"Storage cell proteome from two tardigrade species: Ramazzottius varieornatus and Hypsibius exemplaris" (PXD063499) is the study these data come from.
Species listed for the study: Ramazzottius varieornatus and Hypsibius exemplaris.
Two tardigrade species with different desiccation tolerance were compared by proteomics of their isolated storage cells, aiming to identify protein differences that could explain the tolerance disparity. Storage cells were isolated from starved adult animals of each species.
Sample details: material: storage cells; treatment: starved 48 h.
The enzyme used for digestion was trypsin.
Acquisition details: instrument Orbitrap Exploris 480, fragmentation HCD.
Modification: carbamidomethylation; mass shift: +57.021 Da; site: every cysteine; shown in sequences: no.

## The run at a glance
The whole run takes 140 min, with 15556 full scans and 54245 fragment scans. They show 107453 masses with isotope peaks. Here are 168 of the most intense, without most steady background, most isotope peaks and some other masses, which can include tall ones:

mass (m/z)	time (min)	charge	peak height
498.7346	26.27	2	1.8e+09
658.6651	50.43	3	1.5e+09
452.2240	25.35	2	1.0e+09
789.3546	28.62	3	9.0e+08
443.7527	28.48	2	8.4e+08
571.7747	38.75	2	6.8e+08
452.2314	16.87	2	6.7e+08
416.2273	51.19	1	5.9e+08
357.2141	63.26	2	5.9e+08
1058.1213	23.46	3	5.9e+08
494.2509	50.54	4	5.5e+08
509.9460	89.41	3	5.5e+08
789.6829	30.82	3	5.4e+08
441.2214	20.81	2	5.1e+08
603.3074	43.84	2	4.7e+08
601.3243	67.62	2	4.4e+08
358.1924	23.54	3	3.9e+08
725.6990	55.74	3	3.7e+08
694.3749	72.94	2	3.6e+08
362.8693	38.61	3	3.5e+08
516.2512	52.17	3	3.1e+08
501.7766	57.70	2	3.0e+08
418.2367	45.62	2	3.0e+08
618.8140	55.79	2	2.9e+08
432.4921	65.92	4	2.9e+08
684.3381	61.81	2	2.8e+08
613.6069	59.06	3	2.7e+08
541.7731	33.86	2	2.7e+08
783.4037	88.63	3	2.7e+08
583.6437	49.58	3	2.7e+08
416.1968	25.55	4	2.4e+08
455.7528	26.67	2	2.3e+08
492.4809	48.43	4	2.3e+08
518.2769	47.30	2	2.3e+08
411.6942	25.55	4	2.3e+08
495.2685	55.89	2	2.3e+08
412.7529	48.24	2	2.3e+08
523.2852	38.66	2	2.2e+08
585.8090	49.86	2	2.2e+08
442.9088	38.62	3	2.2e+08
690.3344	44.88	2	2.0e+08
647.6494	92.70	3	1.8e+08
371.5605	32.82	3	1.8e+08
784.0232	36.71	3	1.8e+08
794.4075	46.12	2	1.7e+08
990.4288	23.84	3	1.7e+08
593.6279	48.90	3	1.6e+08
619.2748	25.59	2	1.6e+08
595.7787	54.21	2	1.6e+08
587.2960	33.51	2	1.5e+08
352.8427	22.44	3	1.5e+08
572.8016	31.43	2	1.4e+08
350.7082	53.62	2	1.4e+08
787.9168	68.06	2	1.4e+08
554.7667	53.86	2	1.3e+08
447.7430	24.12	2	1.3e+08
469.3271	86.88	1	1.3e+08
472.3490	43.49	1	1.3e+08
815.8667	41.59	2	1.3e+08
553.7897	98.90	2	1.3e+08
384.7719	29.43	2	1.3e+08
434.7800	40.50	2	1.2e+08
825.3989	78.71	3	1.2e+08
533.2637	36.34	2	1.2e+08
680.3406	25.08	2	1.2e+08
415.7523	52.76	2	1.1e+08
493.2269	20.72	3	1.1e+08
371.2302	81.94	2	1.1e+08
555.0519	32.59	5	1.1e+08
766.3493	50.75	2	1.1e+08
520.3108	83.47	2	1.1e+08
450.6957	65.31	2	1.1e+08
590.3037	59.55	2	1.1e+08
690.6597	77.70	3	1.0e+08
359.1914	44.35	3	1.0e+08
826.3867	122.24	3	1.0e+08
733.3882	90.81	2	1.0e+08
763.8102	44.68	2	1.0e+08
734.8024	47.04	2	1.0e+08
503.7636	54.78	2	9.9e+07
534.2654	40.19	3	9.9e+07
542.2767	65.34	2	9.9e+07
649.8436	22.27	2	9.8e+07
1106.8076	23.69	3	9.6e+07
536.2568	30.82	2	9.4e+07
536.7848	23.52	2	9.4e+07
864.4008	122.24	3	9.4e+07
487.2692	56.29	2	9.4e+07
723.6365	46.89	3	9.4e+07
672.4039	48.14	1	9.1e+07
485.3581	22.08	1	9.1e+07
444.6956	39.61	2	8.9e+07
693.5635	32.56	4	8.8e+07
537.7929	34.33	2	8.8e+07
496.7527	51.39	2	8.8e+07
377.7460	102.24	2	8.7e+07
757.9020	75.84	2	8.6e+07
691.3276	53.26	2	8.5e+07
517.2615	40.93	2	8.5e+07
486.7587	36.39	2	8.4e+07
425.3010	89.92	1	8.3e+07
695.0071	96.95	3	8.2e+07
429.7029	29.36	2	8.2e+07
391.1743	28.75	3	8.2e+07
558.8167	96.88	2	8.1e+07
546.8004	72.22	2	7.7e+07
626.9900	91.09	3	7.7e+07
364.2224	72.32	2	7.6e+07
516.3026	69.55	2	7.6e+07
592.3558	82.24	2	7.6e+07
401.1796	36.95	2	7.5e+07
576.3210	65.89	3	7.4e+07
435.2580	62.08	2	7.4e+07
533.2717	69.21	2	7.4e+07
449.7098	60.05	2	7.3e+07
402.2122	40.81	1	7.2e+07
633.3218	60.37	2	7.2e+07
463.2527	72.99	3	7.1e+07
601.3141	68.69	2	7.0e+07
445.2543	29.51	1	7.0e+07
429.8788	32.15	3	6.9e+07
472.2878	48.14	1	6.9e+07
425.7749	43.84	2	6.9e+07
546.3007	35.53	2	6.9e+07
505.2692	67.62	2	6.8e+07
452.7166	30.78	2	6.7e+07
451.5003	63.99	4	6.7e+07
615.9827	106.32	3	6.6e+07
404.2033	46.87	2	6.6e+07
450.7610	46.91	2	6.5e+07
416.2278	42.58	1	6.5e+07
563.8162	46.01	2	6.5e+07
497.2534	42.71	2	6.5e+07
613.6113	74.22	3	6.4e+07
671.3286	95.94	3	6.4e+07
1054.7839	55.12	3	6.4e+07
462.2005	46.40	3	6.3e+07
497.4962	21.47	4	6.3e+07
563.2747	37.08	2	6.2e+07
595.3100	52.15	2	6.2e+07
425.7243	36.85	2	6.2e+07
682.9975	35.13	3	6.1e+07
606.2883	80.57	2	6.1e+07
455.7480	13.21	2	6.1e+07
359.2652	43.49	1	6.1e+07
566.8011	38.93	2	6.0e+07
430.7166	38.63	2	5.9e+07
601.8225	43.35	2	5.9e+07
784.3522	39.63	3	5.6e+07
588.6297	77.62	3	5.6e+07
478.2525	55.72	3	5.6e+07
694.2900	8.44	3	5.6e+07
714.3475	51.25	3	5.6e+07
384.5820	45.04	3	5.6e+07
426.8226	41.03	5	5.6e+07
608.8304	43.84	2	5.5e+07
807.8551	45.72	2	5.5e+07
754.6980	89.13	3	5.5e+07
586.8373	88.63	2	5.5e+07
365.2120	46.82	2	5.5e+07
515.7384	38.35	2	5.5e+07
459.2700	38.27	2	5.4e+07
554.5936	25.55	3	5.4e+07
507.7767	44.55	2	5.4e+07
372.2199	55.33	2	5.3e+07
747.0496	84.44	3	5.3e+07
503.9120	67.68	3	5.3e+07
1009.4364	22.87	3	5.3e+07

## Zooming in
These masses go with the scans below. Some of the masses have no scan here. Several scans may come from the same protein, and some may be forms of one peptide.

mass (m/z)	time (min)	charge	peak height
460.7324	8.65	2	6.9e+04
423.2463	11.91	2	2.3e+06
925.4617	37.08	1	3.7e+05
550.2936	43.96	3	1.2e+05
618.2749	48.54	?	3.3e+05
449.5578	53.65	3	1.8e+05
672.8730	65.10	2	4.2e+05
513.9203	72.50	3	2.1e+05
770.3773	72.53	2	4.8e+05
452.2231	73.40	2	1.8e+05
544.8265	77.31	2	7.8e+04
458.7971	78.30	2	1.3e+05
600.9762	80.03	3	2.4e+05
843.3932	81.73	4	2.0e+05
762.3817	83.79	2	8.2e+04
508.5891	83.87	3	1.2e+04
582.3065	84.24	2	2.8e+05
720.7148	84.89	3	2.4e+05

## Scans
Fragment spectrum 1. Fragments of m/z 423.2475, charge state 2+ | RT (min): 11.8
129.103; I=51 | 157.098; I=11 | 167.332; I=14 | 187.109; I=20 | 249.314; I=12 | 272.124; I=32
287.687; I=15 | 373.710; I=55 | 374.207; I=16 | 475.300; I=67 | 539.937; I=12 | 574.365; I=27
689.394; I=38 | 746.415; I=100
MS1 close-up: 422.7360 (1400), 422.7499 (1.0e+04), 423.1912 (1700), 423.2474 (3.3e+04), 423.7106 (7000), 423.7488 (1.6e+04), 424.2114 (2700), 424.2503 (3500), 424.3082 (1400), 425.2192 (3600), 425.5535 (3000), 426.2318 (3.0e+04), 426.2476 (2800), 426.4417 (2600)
Suggested sequence: VGDVTAKR
Confidence: 75%
Also possible: another sequence or form (confidence 25%)
Peak labels: a2 (129.10), b2 (157.10), b3 (272.12), y5++ (287.69), y7++ (373.71), y4 (475.30), y5 (574.37), y6 (689.39), y7 (746.42)

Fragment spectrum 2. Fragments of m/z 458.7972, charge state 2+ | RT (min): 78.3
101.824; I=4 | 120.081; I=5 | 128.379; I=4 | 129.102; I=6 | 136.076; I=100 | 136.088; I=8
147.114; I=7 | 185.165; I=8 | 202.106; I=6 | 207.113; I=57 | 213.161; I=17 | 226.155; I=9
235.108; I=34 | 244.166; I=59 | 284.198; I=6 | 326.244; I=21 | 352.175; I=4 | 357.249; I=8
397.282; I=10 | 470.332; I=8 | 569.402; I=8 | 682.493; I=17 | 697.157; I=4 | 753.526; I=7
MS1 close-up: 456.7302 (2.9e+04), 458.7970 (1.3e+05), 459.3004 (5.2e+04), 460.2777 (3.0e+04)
Suggested sequence: YALVIIPK
Confidence: 99%
Also possible: none
Peak labels: y1-H2O (129.10), immonium Y (136.08), y1 (147.11), internal LV-CO (185.17), a2 (207.11), internal LV (213.16), y2-H2O (226.16), b2 (235.11), y2 (244.17), internal ALV (284.20), internal LVI (326.24), y3 (357.25), internal ALVI (397.28), y4 (470.33), y5 (569.40), y6 (682.49), y7 (753.53)

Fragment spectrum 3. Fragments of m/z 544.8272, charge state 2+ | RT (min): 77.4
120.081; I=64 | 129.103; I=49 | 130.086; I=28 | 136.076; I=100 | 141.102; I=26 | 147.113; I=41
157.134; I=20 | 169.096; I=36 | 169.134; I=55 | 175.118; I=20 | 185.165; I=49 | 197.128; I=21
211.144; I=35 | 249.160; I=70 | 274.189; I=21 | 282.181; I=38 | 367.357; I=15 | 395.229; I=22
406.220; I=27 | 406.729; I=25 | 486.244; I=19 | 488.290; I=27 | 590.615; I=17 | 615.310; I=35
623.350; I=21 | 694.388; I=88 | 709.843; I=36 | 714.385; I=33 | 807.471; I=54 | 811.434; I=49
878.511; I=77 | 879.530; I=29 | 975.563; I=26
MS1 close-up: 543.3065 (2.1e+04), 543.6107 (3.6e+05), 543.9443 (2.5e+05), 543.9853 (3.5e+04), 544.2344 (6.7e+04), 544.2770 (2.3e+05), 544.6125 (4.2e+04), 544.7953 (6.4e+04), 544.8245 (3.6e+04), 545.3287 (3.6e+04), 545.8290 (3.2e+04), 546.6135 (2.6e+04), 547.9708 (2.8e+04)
Suggested sequence: LPAIAATIYR
Confidence: 95%
Also possible: none
Peak labels: immonium Y (136.08), y1 (175.12), b2 (211.14), b3 (282.18), y9++ (488.29), y5 (623.35), y6 (694.39), y7 (807.47), y8 (878.51), y9 (975.56)

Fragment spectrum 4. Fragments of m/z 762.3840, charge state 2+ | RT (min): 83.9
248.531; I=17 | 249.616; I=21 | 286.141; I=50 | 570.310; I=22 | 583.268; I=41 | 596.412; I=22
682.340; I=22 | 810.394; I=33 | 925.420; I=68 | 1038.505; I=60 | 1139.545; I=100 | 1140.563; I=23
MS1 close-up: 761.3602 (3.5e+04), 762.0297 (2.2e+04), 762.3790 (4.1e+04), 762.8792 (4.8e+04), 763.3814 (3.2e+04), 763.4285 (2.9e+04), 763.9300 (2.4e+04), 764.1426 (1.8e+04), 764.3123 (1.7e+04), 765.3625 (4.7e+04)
Suggested sequence: VGEVTLDQVYGGMR
Confidence: 99%
Also possible: none
Peak labels: b3 (286.14), y5 (583.27), y6 (682.34), y7 (810.39), y8 (925.42), y9 (1038.51), y10 (1139.55)

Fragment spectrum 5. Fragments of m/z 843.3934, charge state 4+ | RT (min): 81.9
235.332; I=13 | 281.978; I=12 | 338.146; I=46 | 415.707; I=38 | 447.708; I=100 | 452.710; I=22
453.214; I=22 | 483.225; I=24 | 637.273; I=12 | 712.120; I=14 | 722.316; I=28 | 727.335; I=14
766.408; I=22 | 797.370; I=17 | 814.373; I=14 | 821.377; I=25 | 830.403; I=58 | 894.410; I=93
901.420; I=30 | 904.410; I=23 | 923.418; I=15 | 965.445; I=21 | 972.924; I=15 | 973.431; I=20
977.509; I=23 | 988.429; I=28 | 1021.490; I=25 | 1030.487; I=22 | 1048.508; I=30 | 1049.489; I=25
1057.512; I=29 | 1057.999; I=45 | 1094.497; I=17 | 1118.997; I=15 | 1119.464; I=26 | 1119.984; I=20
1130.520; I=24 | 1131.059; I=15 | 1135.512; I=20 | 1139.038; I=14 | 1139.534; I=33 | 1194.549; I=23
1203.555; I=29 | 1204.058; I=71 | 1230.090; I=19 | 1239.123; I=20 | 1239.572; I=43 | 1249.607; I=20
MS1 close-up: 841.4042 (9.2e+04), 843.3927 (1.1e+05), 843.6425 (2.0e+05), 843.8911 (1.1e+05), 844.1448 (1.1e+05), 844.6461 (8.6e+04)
Suggested sequence: EAHPGTEVTVLDLYTRDESYEAPM(ox)M(ox)EQVK
Confidence: 90%
Also possible: none
Peak labels: b3 (338.15), y7-CH4SO++ (415.71), y7++ (447.71), b9-H2O++ (452.71), b9-H2O++ isotope (453.21), y8++ (483.23), b7 (722.32), b8 (821.38), y7 (894.41), b9-H2O (904.41), y15++ (923.42), y8 (965.45), b10 (1021.49), y9-CH4SO (1030.49), b19-H2O++ (1048.51), b19++ (1057.51), y9 (1094.50), y18++ (1119.00), b20-NH3++ (1130.52), b20++ (1139.04), b20++ isotope (1139.53), b21-H2O++ (1194.55), b21++ (1203.56), b21++ isotope (1204.06), b22-H2O++ (1230.09), b12 (1249.61)

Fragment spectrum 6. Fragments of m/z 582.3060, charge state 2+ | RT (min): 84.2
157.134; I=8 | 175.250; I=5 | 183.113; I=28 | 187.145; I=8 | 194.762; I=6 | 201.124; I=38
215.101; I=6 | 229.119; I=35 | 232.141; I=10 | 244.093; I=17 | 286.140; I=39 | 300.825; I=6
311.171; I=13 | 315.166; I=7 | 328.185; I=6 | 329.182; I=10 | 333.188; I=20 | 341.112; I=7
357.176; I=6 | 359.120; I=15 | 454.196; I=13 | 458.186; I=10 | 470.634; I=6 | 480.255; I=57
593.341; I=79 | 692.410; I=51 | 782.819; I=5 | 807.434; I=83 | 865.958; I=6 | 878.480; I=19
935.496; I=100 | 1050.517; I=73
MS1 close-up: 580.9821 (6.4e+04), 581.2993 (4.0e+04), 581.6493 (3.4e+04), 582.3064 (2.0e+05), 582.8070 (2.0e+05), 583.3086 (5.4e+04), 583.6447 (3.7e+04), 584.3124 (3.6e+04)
Suggested sequence: LDGADVLFTGR
Confidence: 99%
Also possible: none
Peak labels: a2 (201.12), internal DV (215.10), b2 (229.12), y2 (232.14), internal DGA (244.09), b3 (286.14), internal DVL (328.19), a4 (329.18), y3 (333.19), b4 (357.18), internal DGAD (359.12), b5-H2O (454.20), y4 (480.26), y5 (593.34), y6 (692.41), y7 (807.43), y8 (878.48), y9 (935.50), y10 (1050.52)

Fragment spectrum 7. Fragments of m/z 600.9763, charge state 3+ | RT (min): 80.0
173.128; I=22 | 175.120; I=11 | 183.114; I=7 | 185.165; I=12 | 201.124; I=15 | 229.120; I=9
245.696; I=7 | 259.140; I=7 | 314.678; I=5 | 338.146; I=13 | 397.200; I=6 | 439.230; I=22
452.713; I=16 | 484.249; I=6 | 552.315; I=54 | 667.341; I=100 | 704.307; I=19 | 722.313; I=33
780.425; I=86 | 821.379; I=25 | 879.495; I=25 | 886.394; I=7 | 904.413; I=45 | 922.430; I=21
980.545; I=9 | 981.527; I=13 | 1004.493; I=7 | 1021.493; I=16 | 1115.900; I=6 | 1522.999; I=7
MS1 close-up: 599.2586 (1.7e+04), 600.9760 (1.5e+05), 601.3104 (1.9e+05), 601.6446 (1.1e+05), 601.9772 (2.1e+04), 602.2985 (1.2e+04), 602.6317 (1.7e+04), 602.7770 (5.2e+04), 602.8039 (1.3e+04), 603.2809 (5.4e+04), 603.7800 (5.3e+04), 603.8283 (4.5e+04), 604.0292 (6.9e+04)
Relative to scan 5, the neutral mass is about 1569.64 Da lighter. The peaks in common include scan 5's b3, b7, b8 and b10.
Suggested sequence: EAHPGTEVTVLDLYTR
Confidence: 99%
Also possible: none
Peak labels: internal VT-CO (173.13), y1 (175.12), internal VT-H2O (183.11), internal VT (201.12), internal EV (229.12), y2-NH3 (259.14), b3 (338.15), y3 (439.23), b9-H2O++ (452.71), y4 (552.32), y5 (667.34), b7-H2O (704.31), b7 (722.31), y6 (780.43), b8 (821.38), y7 (879.50), b9-H2O (904.41), b9 (922.43), y8 (980.55), b10 (1021.49)

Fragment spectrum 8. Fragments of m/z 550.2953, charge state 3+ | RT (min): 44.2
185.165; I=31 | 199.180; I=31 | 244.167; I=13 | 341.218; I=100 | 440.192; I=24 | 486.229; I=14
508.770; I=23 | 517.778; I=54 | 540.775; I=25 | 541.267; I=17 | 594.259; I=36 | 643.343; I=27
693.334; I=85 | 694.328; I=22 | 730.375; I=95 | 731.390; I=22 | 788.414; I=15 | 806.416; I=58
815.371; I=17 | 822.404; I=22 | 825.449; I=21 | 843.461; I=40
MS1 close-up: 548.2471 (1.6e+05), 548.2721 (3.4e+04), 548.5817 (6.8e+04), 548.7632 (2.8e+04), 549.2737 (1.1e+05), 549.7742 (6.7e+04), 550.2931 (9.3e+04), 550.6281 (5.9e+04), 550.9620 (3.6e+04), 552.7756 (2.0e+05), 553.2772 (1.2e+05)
Suggested sequence: GHGSTPGVLISSTNPPK
Confidence: 99%
Also possible: none
Peak labels: y2 (244.17), y3 (341.22), b5 (440.19), b7 (594.26), y6 (643.34), b8 (693.33), y7 (730.38), b9-H2O (788.41), b9 (806.42), y8-H2O (825.45), y8 (843.46)

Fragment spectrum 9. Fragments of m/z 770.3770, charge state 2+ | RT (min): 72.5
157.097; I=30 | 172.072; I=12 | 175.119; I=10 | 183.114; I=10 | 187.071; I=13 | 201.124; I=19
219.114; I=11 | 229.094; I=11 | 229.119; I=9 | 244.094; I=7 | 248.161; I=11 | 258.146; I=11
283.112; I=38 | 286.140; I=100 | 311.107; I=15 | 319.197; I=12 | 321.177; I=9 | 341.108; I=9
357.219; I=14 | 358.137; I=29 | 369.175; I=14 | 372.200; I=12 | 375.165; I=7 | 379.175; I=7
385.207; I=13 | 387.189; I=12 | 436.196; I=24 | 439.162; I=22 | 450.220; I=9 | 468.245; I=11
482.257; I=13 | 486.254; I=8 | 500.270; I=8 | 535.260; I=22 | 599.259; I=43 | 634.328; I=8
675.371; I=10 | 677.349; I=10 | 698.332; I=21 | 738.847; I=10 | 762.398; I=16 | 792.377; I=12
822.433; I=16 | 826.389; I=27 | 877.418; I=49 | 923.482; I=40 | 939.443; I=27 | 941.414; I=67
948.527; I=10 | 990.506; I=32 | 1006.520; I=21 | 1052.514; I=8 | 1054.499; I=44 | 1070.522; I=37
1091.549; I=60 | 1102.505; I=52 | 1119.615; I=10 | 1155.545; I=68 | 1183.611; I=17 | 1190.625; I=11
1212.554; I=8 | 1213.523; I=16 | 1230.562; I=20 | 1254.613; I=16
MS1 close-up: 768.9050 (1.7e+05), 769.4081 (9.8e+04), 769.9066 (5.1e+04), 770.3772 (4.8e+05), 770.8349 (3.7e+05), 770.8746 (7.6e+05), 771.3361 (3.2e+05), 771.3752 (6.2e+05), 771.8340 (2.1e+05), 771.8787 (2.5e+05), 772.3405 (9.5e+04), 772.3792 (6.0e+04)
Relative to scan 4, the neutral mass is about 15.99 Da heavier. The peaks in common include that scan's b3. Moved by the same mass: that scan's y5 to 599.26, y6 to 698.33, y7 to 826.39, y8 to 941.41, y9 to 1054.50.
Suggested sequence: VGEVTLDQVYGGM(ox)R
Confidence: 99%
Also possible: none
Peak labels: b2 (157.10), y1 (175.12), internal VT-H2O (183.11), internal GE (187.07), internal VT (201.12), internal EV (229.12), internal DQ (244.09), a3 (258.15), b3 (286.14), y4-CH4SO (372.20), y3 (379.18), b4 (385.21), internal GEVT (387.19), y4 (436.20), b5-H2O (468.25), b5 (486.25), y5-CH4SO (535.26), y5 (599.26), y6-CH4SO (634.33), y6 (698.33), y7 (826.39), y8-CH4SO (877.42), b9-H2O (923.48), y8 (941.41), y9-CH4SO (990.51), y9 (1054.50), y10-CH4SO (1091.55), y10 (1155.55), y11 (1254.61)
Probable co-eluting peptide: M(ox)YQYFDNLESSK/2 at m/z 770.84, with b2 (311.11), y3 (321.18), b3 (439.16), y4 (450.22), y6 (677.35), y7 (792.38), y8 (939.44), y9 (1102.51), y10 (1230.56)

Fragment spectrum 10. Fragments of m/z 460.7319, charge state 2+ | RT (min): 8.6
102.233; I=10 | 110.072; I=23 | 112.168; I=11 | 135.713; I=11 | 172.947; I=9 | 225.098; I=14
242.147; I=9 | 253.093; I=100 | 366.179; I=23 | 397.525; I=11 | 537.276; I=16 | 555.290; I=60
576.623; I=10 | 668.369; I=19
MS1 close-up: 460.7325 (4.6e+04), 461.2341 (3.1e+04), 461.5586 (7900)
Suggested sequence: DHLPSSHK
Confidence: 90%
Also possible: none
Peak labels: immonium H (110.07), a2 (225.10), b2 (253.09), b3 (366.18), y5-H2O (537.28), y5 (555.29), y6 (668.37)

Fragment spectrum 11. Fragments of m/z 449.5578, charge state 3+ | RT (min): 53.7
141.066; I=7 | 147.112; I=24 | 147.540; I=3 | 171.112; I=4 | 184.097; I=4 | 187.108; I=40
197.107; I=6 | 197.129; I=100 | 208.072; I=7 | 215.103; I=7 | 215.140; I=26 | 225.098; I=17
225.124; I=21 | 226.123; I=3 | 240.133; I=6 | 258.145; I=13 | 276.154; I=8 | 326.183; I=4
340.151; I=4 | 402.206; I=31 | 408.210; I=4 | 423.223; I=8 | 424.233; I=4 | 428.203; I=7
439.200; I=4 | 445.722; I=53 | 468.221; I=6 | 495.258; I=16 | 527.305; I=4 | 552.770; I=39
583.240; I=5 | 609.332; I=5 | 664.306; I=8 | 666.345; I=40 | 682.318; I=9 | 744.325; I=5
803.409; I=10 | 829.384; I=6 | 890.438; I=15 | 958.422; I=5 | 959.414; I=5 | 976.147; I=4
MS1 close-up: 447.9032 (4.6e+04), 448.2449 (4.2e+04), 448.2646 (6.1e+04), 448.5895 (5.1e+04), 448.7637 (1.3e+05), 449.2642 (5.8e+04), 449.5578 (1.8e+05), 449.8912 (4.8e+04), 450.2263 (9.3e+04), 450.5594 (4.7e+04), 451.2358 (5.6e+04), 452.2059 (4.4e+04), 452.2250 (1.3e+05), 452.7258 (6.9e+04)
Suggested sequence: ELDVSHGSVFEK
Confidence: 99%
Also possible: none
Peak labels: y1 (147.11), internal VS (187.11), internal DV (215.10), a2 (215.14), internal SH (225.10), b2-H2O (225.12), y2-H2O (258.15), y2 (276.15), b3-H2O (340.15), y7++ (402.21), y3 (423.22), y8++ (445.72), y9++ (495.26), y10++ (552.77), y5 (609.33), y6 (666.35), y7 (803.41), y8 (890.44)

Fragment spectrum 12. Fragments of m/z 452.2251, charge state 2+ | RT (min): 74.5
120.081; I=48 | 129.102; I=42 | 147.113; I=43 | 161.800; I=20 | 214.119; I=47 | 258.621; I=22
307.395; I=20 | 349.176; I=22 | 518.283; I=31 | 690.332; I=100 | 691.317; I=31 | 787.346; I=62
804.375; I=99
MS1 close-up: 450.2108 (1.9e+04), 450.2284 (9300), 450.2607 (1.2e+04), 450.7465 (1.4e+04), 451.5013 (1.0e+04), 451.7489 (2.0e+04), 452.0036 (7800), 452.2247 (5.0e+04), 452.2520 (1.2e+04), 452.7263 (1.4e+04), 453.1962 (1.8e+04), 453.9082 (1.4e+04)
Suggested sequence: VNGDELEK
Confidence: 98%
Also possible: none
Peak labels: y1-H2O (129.10), y1 (147.11), b2 (214.12), y4 (518.28), y6 (690.33), y7-NH3 (787.35), y7 (804.38)

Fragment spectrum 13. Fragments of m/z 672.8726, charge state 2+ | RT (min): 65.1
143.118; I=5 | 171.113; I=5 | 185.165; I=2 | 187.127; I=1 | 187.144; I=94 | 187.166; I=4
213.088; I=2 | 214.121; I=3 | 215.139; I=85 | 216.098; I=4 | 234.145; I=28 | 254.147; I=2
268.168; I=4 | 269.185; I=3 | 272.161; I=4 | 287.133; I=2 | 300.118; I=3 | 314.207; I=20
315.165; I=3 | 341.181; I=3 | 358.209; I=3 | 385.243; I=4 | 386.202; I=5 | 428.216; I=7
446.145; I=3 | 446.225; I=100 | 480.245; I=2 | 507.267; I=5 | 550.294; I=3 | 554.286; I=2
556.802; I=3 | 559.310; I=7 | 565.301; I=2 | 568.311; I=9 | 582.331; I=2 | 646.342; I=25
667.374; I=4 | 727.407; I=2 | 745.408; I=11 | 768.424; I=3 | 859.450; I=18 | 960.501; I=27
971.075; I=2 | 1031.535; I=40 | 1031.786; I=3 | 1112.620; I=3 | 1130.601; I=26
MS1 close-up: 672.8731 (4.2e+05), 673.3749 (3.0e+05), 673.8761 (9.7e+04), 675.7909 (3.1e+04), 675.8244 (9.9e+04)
Suggested sequence: TLVATNVSIPDSK
Confidence: 99%
Also possible: none
Peak labels: internal VA-CO (143.12), internal VA (171.11), a2 (187.14), internal PD (213.09), internal NV (214.12), b2 (215.14), internal TN (216.10), y2 (234.15), internal VAT (272.16), internal ATN (287.13), internal PDS (300.12), b3 (314.21), y6-NH3++ (315.17), b4 (385.24), internal VATN (386.20), y4-H2O (428.22), y4 (446.23), y10-H2O++ (507.27), y11-H2O++ (556.80), y5 (559.31), b6-H2O (582.33), y6 (646.34), y7 (745.41), b8-H2O (768.42), y8 (859.45), y9 (960.50), y10 (1031.54), y11 (1130.60)

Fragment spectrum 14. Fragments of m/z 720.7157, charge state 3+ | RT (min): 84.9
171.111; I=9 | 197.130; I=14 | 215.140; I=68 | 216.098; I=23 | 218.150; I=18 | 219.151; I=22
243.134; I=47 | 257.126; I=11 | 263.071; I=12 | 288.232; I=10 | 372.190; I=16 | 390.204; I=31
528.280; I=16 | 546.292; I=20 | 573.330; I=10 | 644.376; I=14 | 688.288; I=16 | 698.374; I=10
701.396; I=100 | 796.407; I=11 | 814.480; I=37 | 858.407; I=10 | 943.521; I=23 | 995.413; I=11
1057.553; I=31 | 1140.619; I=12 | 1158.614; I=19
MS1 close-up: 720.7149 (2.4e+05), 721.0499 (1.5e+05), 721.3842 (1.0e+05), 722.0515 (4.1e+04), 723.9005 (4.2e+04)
Suggested sequence: EIFVGISQQTNELGAQQVAK
Confidence: 99%
Also possible: none
Peak labels: a2 (215.14), internal SQ (216.10), y2 (218.15), b2 (243.13), internal QQ (257.13), b3-H2O (372.19), b3 (390.20), b5-H2O (528.28), b5 (546.29), y5 (573.33), y6 (644.38), y7 (701.40), y8 (814.48), y9 (943.52), y10 (1057.55), y11 (1158.61)

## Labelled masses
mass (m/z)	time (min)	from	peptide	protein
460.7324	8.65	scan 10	DHLPSSHK	Mitochondrial pyruvate carrier (A0A1D1W1M0)
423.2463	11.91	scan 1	VGDVTAKR (uncertain)	SAHS1, if the peptide is right
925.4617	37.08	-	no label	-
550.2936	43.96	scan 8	GHGSTPGVLISSTNPPK	Mitochondrial pyruvate carrier (A0A1D1W1M0)
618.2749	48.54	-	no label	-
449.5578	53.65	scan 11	ELDVSHGSVFEK	Isochorismatase domain-containing protein 1 (A0A1D1VKX4)
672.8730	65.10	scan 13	TLVATNVSIPDSK	Mitochondrial pyruvate carrier (A0A1D1W1M0)
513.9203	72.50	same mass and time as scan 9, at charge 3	VGEVTLDQVYGGM(ox)R	Citrate synthase (A0A1D1VK56)
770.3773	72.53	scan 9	VGEVTLDQVYGGM(ox)R	Citrate synthase (A0A1D1VK56)
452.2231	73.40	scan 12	VNGDELEK	SAHS1
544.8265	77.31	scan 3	LPAIAATIYR	Citrate synthase (A0A1D1VK56)
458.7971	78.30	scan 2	YALVIIPK	Mitochondrial pyruvate carrier (A0A1D1W1M0)
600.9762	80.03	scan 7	EAHPGTEVTVLDLYTR	palmitoyl-CoA hydrolase (A0A1D1V4Q4)
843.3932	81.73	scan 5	EAHPGTEVTVLDLYTRDESYEAPM(ox)M(ox)EQVK	palmitoyl-CoA hydrolase (A0A1D1V4Q4)
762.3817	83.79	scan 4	VGEVTLDQVYGGMR	Citrate synthase (A0A1D1VK56)
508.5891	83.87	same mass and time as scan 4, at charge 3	VGEVTLDQVYGGMR	Citrate synthase (A0A1D1VK56)
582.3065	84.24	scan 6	LDGADVLFTGR	Uncharacterized protein (A0A1D1VV25)
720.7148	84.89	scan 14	EIFVGISQQTNELGAQQVAK	Uncharacterized protein (A0A1D1VV25)

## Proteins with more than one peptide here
- Scans 2, 8, 10 and 13: 4 peptides of Mitochondrial pyruvate carrier (RvY_17292-1, A0A1D1W1M0). These scans cover residues 77-84 and 122-159 of its 159 residues.
- Scans 3, 4 and 9: 2 peptides of Citrate synthase (RvY_09961-1, A0A1D1VK56). These scans cover residues 62-75 and 211-220 of its 470 residues.
- Scans 5 and 7: 2 peptides of palmitoyl-CoA hydrolase (RvY_08135-1, A0A1D1V4Q4). These scans cover residues 46-74 of its 296 residues.
- Scans 6 and 14: 2 peptides of Uncharacterized protein (RvY_13014-1, A0A1D1VV25). These scans cover residues 113-143 of its 275 residues.